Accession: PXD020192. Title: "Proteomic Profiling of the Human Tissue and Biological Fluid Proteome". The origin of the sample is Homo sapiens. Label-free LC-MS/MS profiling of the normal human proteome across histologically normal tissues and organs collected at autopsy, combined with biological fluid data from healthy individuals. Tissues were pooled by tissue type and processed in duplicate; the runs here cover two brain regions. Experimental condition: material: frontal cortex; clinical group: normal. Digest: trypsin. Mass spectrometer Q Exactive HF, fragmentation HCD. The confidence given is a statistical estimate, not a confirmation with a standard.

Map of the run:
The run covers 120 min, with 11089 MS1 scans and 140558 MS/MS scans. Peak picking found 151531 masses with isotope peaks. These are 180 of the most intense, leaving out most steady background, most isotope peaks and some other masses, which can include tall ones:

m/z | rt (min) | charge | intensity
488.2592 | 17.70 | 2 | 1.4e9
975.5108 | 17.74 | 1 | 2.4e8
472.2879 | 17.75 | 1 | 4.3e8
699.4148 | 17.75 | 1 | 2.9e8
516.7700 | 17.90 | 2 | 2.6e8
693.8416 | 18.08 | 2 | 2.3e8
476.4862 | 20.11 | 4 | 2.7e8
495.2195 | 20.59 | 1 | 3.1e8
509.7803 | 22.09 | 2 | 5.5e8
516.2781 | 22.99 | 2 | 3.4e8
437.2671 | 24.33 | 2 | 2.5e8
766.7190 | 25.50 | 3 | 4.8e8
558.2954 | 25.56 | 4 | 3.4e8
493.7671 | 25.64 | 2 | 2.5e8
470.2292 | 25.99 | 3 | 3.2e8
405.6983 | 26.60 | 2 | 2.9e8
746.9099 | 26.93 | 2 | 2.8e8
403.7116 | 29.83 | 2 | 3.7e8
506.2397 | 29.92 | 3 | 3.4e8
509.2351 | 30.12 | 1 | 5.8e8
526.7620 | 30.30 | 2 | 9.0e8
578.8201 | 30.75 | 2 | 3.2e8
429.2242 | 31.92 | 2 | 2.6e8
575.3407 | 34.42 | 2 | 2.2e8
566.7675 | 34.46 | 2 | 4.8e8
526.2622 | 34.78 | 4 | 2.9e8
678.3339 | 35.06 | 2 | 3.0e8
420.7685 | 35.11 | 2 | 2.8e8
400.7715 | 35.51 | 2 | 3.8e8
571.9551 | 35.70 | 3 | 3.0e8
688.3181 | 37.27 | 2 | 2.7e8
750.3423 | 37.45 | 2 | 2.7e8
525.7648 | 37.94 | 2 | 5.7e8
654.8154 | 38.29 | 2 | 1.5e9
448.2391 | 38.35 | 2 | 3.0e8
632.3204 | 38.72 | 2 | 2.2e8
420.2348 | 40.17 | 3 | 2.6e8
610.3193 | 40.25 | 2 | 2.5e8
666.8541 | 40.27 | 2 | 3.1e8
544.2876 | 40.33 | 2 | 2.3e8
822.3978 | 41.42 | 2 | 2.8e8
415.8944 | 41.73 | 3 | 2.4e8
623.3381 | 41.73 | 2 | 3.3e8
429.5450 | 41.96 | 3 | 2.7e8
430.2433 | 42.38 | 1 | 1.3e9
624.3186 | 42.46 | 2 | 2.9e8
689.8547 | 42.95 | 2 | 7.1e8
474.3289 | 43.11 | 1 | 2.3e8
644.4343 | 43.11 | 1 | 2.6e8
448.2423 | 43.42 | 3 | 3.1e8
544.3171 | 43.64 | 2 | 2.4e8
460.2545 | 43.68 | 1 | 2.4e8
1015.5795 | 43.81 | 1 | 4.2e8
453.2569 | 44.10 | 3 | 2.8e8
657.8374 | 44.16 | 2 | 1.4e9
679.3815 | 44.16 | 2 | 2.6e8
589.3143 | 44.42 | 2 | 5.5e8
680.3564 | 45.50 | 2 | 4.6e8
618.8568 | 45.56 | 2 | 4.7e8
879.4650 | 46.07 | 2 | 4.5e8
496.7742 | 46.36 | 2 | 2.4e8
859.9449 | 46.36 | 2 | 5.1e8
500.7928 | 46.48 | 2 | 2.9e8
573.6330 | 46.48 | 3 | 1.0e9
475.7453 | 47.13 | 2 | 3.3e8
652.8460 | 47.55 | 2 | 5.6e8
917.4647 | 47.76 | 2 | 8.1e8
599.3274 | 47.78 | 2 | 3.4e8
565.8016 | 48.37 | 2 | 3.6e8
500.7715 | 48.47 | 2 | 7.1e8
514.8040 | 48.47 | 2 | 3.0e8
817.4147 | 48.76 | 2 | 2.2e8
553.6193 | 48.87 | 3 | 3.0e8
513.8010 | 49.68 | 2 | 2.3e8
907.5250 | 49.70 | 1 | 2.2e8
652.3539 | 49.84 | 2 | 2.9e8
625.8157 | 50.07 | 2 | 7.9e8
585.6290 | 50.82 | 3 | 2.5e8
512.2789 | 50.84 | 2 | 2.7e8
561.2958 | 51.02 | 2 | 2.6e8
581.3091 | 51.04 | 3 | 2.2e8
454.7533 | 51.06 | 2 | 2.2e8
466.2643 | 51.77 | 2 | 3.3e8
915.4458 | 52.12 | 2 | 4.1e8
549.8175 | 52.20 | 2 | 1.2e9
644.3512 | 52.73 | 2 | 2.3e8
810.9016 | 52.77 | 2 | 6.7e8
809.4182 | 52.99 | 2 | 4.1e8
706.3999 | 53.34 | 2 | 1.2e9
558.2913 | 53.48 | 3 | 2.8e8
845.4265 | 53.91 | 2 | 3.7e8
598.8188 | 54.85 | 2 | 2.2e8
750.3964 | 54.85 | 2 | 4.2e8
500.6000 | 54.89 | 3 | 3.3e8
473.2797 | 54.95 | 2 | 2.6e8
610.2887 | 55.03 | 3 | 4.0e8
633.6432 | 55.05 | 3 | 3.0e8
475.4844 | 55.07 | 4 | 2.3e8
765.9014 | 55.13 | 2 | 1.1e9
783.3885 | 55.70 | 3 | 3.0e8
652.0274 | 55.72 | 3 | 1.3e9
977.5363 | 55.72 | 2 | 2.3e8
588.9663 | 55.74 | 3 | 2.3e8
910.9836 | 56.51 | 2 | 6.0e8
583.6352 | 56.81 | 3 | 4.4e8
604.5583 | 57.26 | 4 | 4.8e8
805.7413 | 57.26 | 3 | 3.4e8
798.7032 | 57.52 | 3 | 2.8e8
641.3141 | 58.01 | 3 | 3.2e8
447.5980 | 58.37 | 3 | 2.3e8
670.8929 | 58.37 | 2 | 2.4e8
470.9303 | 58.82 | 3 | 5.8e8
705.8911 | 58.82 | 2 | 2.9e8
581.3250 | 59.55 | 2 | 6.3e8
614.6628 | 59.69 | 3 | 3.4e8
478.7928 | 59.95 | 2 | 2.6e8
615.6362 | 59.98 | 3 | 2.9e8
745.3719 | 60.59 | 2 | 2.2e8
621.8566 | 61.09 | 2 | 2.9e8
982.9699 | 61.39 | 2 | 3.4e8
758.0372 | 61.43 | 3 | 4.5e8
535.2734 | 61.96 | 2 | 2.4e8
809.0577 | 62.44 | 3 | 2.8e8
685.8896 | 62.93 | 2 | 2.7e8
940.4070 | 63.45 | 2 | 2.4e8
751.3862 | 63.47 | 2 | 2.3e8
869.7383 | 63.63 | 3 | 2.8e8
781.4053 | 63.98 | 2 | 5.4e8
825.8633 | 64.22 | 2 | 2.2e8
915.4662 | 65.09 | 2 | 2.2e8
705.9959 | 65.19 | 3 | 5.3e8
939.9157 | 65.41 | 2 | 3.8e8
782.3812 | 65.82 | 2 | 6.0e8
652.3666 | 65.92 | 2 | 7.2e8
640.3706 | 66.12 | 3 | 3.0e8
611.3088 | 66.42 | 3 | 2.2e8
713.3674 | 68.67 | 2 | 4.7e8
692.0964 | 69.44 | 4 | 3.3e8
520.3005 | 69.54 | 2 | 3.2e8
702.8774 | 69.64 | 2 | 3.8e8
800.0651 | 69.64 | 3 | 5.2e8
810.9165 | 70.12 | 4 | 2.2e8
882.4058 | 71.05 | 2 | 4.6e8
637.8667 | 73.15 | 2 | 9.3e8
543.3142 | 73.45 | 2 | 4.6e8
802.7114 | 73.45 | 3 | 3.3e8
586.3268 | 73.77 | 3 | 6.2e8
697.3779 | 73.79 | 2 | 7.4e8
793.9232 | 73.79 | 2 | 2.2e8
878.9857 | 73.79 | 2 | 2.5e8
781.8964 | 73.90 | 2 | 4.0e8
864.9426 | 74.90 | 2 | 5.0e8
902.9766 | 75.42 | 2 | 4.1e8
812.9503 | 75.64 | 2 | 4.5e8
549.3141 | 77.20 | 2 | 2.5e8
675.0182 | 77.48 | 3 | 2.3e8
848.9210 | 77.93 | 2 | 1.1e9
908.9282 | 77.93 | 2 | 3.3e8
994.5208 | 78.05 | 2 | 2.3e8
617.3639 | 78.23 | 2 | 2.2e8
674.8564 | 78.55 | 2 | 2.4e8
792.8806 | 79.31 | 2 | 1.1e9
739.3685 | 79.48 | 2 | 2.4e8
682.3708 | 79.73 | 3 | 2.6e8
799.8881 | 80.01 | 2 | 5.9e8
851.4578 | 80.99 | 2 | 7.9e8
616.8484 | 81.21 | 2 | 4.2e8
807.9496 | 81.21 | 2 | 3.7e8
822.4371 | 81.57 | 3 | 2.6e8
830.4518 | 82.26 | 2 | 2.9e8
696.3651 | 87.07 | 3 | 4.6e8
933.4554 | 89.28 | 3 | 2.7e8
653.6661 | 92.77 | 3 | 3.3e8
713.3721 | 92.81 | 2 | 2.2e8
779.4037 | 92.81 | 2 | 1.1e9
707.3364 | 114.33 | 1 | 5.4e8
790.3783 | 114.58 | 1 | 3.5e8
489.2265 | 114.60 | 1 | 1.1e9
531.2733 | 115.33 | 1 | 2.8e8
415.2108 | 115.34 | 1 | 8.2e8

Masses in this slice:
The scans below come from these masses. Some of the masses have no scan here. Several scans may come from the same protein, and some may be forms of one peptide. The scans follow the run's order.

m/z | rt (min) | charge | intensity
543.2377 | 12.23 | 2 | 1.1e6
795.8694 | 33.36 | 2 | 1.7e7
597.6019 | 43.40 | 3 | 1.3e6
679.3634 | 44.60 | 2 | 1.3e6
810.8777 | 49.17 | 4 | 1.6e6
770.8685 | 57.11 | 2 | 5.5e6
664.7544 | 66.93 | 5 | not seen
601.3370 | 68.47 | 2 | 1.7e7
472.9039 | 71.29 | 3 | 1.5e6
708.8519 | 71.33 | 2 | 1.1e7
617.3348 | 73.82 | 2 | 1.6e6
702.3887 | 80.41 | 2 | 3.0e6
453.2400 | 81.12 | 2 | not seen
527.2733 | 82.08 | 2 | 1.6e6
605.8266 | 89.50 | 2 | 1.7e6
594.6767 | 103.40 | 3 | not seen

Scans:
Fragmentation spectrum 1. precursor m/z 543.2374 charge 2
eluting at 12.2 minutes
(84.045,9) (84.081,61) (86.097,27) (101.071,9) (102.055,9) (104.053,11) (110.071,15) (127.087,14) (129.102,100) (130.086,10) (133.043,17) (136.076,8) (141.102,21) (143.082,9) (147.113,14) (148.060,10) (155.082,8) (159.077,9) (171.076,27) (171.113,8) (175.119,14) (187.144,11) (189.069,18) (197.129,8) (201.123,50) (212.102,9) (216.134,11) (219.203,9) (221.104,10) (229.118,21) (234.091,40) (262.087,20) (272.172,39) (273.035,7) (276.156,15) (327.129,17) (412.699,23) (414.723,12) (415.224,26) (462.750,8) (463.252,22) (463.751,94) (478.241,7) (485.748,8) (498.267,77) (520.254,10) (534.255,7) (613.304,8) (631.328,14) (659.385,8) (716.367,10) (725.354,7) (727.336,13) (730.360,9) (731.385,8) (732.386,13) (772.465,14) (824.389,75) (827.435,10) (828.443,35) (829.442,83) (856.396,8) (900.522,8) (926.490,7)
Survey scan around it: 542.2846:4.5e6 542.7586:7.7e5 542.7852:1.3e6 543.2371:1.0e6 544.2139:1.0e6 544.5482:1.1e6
Explained peaks: 175.119 y1, 272.172 y2, 498.267 y4, 727.336 y6, 824.389 y7, 412.699 y7++, 262.087 b2, 133.043 a1, 234.091 a2, 327.129 int(PND), 84.045 immonium E-H2O, 102.055 immonium E
Peptide call: C[+57.0215]TPNDPEPR
Estimated confidence: 0.99

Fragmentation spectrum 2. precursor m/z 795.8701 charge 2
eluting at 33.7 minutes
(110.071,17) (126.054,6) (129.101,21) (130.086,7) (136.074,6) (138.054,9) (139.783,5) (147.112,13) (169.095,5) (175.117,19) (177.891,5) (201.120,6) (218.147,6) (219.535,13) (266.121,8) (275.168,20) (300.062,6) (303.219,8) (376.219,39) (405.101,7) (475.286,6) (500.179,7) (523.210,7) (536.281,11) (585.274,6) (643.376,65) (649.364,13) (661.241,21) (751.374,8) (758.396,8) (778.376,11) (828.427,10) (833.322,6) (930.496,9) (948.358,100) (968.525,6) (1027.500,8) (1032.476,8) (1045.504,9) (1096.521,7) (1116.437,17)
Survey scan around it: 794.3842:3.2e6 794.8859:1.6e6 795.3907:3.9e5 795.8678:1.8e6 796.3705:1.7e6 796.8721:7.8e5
Explained peaks: 147.112 y1, 218.147 y2, 275.168 y3, 376.219 y4, 475.286 y5, 643.376 y7, 758.396 y8, 930.496 y10, 1045.504 y11, 661.241 b6, 833.322 b8, 948.358 b9, 1116.437 b11, 129.101 y1-H2O, 130.086 y1-NH3, 201.120 y2-NH3, 1027.500 y11-H2O, 169.095 int(PA)
Peptide call: M[+15.9949]S[-18.0106]ESLDTADPAVTGAK
Estimated confidence: 0.35
Alternatives: M[+15.9949]SES[-18.0106]LDTADPAVTGAK - 0.30; M[+15.9949]SE[-18.0106]SLDTADPAVTGAK - 0.15
Localization is not certain.

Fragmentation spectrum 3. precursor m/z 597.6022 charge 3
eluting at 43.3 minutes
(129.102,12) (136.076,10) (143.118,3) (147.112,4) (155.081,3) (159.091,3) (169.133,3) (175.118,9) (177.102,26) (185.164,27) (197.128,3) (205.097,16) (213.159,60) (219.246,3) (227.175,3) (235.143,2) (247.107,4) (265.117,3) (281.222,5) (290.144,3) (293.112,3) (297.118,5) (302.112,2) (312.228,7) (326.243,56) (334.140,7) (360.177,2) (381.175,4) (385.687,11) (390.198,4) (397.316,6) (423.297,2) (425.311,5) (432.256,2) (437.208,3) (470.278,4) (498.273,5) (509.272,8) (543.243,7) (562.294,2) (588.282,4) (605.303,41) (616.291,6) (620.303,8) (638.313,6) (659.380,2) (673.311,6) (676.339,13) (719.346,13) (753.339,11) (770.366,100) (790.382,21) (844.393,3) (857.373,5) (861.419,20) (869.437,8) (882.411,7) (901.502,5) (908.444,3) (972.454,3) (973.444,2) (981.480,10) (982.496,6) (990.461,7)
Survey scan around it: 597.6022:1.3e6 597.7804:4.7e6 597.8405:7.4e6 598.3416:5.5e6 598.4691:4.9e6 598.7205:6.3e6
Explained peaks: 147.112 y1, 437.208 y7++, 543.243 y9++, 129.102 y1-H2O, 136.076 immonium Y, 159.091 immonium W
Peptide call: QYWDIPDGTDC[+57.0215]HRK
Estimated confidence: 0.60
Probable second peptide in the scan: GFEANAPAFDR [z=2] - 175.118 y1, 205.097 b2, 290.144 y2, 334.140 b3, 605.303 y5, 676.339 y6, 790.382 y7, 861.419 y8, 990.461 y9

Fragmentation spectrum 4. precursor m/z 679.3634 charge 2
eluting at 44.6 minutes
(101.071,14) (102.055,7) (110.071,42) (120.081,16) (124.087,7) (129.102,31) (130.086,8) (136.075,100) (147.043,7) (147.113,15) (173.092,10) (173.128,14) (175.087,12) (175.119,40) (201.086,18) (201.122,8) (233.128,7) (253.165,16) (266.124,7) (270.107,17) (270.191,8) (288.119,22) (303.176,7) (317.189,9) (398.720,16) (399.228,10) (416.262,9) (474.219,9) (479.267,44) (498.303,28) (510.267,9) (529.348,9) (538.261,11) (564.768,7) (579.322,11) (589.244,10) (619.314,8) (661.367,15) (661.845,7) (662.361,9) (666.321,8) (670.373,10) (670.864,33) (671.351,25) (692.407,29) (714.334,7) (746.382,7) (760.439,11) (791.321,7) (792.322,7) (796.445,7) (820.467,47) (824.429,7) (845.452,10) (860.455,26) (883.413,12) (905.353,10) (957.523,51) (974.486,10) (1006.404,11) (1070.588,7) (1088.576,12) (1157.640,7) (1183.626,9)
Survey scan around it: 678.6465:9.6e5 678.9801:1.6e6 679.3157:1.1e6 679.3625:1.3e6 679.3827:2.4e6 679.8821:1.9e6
Explained peaks: 175.119 y1, 303.176 y2, 416.262 y3, 529.348 y4, 692.407 y5, 820.467 y6, 957.523 y7, 479.267 y7++, 1157.640 y9, 579.322 y9++, 201.086 b2, 288.119 b3, 538.261 b5, 666.321 b6, 270.107 b3-H2O, 173.092 a2, 510.267 a5, 173.128 int(SI-CO), 201.122 int(SI), 266.124 int(HQ), 101.071 immonium Q, 102.055 immonium E, 110.071 immonium H, 136.075 immonium Y
Peptide call: AESIHQYLLQR
Estimated confidence: 0.99

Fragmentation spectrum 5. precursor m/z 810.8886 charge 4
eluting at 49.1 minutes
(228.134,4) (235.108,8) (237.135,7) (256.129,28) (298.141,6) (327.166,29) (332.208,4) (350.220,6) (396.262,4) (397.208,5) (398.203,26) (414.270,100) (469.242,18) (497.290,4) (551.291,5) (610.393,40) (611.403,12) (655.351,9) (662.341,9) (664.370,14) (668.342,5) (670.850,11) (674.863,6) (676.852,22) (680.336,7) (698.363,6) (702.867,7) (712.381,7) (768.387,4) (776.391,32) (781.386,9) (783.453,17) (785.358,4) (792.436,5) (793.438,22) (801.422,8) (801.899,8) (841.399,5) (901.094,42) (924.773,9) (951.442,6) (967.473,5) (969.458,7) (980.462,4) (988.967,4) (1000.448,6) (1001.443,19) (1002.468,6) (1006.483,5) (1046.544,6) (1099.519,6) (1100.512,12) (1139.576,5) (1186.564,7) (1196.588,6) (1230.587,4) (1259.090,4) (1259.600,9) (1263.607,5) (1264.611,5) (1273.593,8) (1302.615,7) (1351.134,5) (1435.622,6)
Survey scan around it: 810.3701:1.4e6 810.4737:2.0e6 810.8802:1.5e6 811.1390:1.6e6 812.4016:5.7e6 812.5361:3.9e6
Explained peaks: 1230.587 y23++, 1259.090 y24++, 1302.615 y25++, 1351.134 y26++, 901.094 y26+++, 924.773 y27+++, 256.129 b3, 327.166 b4, 398.203 b5, 469.242 b6, 781.386 b10, 1435.622 b18-H2O, 228.134 a3, 1259.600 y24++ M+1
Peptide call: [+42.0106]-AAAAAAAPSGGGGGGEEERLEEKSEDQDLQGLK
Estimated confidence: 0.90

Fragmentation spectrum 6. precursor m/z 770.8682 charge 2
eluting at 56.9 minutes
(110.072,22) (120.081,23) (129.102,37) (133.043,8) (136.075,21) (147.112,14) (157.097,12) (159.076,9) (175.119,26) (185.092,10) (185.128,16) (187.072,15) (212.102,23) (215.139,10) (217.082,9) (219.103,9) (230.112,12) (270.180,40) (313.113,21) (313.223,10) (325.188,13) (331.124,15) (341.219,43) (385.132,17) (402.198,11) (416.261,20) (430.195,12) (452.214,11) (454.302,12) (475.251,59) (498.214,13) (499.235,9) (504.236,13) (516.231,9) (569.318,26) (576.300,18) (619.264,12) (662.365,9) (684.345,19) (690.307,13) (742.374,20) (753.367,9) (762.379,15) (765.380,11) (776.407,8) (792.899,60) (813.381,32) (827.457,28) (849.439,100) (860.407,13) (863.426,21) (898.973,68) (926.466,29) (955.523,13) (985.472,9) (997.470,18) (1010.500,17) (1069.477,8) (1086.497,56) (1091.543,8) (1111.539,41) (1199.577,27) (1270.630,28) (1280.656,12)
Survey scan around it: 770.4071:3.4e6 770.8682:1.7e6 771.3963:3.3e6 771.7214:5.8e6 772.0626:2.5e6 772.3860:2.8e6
Explained peaks: 147.112 y1, 475.251 y5, 576.300 y6, 762.379 y7, 863.426 y8, 1010.500 y9, 1111.539 y10, 187.072 b2, 331.124 b4, 430.195 b5, 129.102 y1-H2O, 313.113 b4-H2O, 159.076 a2, 402.198 a5, 120.081 immonium F
Peptide call: DASGVTFTWTPSSGK
Estimated confidence: 0.99
Probable second peptide in the scan: GVIALC[+57.0215]IEDGSIHR [z=2] - 157.097 b2, 175.119 y1, 270.180 b3, 341.219 b4, 454.302 b5, 569.318 y5, 684.345 y6, 813.381 y7, 926.466 y8, 1086.497 y9, 1199.577 y10, 1270.630 y11

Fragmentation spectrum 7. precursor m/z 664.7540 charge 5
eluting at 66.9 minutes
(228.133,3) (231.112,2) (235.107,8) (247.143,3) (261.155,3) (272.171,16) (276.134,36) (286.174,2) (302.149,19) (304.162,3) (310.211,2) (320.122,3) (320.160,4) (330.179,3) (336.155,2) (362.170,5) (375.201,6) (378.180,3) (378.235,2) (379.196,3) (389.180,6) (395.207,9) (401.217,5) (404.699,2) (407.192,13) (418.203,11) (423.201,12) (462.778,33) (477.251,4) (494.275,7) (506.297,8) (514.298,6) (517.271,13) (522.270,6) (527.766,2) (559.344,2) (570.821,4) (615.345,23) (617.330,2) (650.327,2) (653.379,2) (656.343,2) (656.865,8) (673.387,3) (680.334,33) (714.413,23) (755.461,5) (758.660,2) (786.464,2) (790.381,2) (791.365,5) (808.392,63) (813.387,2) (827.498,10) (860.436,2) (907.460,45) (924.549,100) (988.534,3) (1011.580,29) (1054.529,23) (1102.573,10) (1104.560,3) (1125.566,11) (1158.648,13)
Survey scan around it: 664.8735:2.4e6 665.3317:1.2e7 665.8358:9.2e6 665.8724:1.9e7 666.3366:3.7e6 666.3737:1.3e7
Explained peaks: none
Peptide call: unknown

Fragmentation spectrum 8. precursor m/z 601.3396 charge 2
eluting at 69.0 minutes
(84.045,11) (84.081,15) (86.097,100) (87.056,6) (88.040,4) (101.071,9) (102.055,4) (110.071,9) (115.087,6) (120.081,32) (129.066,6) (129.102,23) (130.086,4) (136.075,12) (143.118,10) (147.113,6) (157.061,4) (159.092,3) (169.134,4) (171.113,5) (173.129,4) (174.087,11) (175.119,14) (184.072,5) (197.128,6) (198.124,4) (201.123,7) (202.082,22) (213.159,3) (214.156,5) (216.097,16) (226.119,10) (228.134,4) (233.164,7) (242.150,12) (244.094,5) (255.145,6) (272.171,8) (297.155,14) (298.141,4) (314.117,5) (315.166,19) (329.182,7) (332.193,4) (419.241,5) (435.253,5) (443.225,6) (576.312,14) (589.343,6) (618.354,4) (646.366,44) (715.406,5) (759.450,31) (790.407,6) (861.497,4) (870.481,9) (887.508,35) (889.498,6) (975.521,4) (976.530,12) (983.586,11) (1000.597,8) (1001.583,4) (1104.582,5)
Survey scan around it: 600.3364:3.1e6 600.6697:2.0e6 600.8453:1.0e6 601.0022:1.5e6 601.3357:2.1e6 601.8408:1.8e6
Explained peaks: 147.113 y1, 332.193 y3, 887.508 y7, 1000.597 y8, 202.082 b2, 315.166 b3, 870.481 b7, 129.102 y1-H2O, 130.086 y1-NH3, 184.072 b2-H2O, 297.155 b3-H2O, 298.141 b3-NH3, 87.056 a1, 174.087 a2, 84.045 immonium Q-NH3, 84.081 immonium K-NH3, 86.097 immonium L/I, 101.071 immonium Q, 159.092 immonium W
Peptide call: NSILWQKANK
Estimated confidence: 0.90

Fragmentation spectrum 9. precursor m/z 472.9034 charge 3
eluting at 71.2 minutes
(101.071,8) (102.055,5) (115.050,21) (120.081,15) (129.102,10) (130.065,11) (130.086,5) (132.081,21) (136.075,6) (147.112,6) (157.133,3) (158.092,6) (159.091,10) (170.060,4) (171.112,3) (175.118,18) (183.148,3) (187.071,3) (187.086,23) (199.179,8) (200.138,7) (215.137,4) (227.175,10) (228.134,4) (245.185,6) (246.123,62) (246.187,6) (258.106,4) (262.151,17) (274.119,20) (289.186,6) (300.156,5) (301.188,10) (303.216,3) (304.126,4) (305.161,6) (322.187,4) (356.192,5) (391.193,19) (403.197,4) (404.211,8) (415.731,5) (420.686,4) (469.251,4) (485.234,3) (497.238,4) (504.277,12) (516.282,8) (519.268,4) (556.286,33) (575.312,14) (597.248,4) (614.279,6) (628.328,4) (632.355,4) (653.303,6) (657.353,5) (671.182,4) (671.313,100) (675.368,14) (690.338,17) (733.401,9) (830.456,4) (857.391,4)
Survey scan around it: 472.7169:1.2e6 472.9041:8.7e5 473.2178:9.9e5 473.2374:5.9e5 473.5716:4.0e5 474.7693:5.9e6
Explained peaks: 175.118 y1, 262.151 y2, 391.193 y3, 504.277 y4, 575.312 y5, 690.338 y6, 228.134 b2, 356.192 b3, 485.234 b4, 614.279 b5, 158.092 y1-NH3, 597.248 b5-NH3, 200.138 a2, 101.071 immonium Q, 102.055 immonium E
Peptide call: NLQEEIDALESR
Estimated confidence: 0.99

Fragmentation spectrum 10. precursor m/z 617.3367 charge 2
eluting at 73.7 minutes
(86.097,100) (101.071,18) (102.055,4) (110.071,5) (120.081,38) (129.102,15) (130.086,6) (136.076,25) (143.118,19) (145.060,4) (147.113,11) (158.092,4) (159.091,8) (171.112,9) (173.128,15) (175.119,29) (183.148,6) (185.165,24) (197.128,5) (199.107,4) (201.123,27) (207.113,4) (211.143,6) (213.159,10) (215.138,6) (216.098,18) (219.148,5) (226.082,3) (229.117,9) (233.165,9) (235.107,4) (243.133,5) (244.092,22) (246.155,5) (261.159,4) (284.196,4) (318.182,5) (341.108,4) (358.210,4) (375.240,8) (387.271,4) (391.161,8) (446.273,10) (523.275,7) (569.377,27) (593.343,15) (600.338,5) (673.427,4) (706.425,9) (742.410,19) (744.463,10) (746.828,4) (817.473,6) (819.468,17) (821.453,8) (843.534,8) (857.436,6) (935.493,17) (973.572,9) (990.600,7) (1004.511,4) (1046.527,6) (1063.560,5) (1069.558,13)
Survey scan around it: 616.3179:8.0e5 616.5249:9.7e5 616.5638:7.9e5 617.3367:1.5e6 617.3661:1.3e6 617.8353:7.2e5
Explained peaks: 175.119 y1, 246.155 y2, 446.273 y4, 593.343 y5, 706.425 y6, 821.453 y7, 935.493 y8, 1063.560 y9, 171.112 b2, 158.092 y1-NH3, 1046.527 y9-NH3, 523.275 y9-H2O++, 143.118 a2, 86.097 immonium L/I, 101.071 immonium Q, 120.081 immonium F
Peptide call: GLQNDLFSLAR
Estimated confidence: 0.99

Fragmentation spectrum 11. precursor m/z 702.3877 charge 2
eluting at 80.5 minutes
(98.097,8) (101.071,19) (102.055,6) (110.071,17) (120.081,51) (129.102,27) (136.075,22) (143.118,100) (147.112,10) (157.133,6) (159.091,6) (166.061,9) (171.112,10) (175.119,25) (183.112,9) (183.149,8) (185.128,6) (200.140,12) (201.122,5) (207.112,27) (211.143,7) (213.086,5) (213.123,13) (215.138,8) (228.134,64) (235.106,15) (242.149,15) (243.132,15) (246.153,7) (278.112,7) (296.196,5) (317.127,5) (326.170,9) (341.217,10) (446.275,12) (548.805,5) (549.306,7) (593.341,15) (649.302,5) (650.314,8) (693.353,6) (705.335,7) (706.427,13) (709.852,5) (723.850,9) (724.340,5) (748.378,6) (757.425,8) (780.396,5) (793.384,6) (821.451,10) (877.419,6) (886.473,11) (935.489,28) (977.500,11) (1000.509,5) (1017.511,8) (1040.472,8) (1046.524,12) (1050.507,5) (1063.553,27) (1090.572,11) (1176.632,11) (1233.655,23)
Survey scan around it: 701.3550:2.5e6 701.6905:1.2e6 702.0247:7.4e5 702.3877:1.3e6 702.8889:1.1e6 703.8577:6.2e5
Compared with scan 10, this peptide measures about 170.10 Da heavier. The peaks in common include scan 10's y1, y2, y4, y5, y6, y7, y8 and y9. Shifted by that mass: that scan's b2 to 341.217 (b3 here).
Explained peaks: 175.119 y1, 246.153 y2, 446.275 y4, 593.341 y5, 706.427 y6, 821.451 y7, 935.489 y8, 1063.553 y9, 1176.632 y10, 1233.655 y11, 171.112 b1, 228.134 b2, 341.217 b3, 1046.524 y9-NH3, 143.118 a1, 200.140 a2, 157.133 int(LA-CO), 183.112 int(SL-H2O), 185.128 int(LA), 201.122 int(SL), 207.112 int(FS-CO), 235.106 int(FS), 242.149 int(LQ), 101.071 immonium Q, 120.081 immonium F
Peptide call: [+57.0215]-LGLQNDLFSLAR
Estimated confidence: 0.85

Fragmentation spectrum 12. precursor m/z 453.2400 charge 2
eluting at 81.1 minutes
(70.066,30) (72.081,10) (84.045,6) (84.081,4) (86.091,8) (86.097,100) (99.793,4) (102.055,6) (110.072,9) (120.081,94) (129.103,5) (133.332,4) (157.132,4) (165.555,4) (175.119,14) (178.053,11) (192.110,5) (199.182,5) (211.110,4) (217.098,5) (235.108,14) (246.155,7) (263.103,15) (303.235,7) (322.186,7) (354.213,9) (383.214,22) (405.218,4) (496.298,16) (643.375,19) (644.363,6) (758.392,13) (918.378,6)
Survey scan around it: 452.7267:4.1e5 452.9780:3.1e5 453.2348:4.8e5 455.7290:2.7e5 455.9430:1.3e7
Explained peaks: 175.119 y1, 246.155 y2, 383.214 y3, 496.298 y4, 643.375 y5, 322.186 y5++, 758.392 y6, 263.103 b2, 235.108 a2, 86.097 immonium L/I, 110.072 immonium H, 120.081 immonium F
Peptide call: FDFLHAR
Estimated confidence: 0.90

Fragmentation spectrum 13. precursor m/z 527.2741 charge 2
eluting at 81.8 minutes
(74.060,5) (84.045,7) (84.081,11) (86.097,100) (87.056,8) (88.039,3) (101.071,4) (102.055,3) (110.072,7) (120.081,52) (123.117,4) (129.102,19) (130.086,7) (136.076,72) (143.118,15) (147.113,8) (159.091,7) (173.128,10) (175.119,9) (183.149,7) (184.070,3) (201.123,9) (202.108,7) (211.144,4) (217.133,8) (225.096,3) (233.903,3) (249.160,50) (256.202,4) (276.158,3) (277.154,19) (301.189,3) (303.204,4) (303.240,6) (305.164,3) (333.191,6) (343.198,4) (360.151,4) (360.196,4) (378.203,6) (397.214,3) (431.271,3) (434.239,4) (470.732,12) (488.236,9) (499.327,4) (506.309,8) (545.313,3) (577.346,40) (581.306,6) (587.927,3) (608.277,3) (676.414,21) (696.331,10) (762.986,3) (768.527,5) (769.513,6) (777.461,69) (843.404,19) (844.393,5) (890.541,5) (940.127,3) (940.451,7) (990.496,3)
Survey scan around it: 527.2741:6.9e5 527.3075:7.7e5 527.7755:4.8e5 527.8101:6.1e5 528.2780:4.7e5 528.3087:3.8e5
Explained peaks: 147.113 y1, 333.191 y2, 434.239 y3, 581.306 y4, 696.331 y5, 843.404 y6, 940.451 y7, 470.732 y7++, 211.144 b2, 129.102 y1-H2O, 130.086 y1-NH3, 183.149 a2, 74.060 immonium T, 84.081 immonium K-NH3, 86.097 immonium L/I, 88.039 immonium D, 120.081 immonium F, 159.091 immonium W
Peptide call: LPFDFTWK
Estimated confidence: 0.98

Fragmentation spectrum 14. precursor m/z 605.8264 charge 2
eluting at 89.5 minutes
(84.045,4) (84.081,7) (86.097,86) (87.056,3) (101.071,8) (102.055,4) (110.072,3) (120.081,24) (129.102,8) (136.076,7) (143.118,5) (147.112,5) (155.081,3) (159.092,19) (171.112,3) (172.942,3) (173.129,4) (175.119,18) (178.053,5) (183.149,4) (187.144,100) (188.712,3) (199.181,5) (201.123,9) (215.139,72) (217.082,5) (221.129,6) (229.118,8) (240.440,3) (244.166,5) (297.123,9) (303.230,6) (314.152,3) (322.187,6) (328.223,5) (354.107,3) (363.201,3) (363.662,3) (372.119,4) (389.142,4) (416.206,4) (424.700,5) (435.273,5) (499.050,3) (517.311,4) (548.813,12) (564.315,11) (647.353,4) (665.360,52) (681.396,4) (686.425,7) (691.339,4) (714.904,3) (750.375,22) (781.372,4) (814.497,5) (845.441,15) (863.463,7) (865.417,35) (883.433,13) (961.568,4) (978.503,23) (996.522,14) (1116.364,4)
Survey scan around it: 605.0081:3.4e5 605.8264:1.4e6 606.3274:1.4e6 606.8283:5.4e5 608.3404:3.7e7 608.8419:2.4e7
Explained peaks: 175.119 y1, 322.187 y2, 435.273 y3, 564.315 y4, 665.360 y5, 883.433 y6, 996.522 y7, 215.139 b2, 328.223 b3, 865.417 y6-H2O, 978.503 y7-H2O, 187.144 a2, 84.045 immonium E-H2O, 86.097 immonium L/I, 102.055 immonium E, 120.081 immonium F, 159.092 immonium W
Peptide call: TLLW[+31.9898]TELFR
Estimated confidence: 0.90

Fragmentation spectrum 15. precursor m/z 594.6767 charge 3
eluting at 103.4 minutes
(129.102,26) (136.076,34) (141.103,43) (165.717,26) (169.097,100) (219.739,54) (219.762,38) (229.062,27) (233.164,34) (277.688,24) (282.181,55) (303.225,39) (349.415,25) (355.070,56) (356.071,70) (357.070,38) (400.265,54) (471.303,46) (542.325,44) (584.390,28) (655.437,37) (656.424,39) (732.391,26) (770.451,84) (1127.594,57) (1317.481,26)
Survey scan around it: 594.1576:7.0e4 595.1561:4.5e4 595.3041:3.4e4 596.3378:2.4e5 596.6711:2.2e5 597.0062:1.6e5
Explained peaks: 400.265 y3, 471.303 y4, 584.390 y5, 655.437 y6, 169.097 b2, 282.181 b3, 542.325 b5, 770.451 b7, 1127.594 b10, 141.103 a2
Peptide call: PAIIFIDELDAIAPKR
Estimated confidence: 0.99

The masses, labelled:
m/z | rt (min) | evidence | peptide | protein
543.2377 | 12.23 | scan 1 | C[+57.0215]TPNDPEPR | SNTA1
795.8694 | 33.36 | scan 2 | M[+15.9949]S[-18.0106]ESLDTADPAVTGAK (site uncertain) | RAB3A
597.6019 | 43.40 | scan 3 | QYWDIPDGTDC[+57.0215]HRK (uncertain) | NDUFA11, if the peptide is right
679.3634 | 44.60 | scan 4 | AESIHQYLLQR | NPEPPS
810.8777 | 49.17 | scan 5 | [+42.0106]-AAAAAAAPSGGGGGGEEERLEEKSEDQDLQGLK | MECP2
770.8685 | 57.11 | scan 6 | DASGVTFTWTPSSGK | IGHA1
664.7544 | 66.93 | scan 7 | unknown | -
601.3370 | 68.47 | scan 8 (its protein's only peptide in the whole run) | NSILWQKANK | TTN (rests on one peptide)
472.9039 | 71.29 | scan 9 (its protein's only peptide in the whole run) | NLQEEIDALESR | PFDN4 (rests on one peptide)
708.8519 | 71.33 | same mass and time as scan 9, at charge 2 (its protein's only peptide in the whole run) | NLQEEIDALESR | PFDN4 (rests on one peptide)
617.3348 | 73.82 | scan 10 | GLQNDLFSLAR | NPEPPS
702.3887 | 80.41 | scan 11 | [+57.0215]-LGLQNDLFSLAR | NPEPPS
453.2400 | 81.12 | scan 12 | FDFLHAR | UQCRH
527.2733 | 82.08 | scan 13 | LPFDFTWK | HNRNPM
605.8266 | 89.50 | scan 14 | TLLW[+31.9898]TELFR | NDUFS8
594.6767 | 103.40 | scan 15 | PAIIFIDELDAIAPKR | VCP

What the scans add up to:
- Scans 4, 10 and 11: 3 peptides of Puromycin-sensitive aminopeptidase (NPEPPS, P55786). These scans cover residues 616-627 and 902-912 of its 919 residues.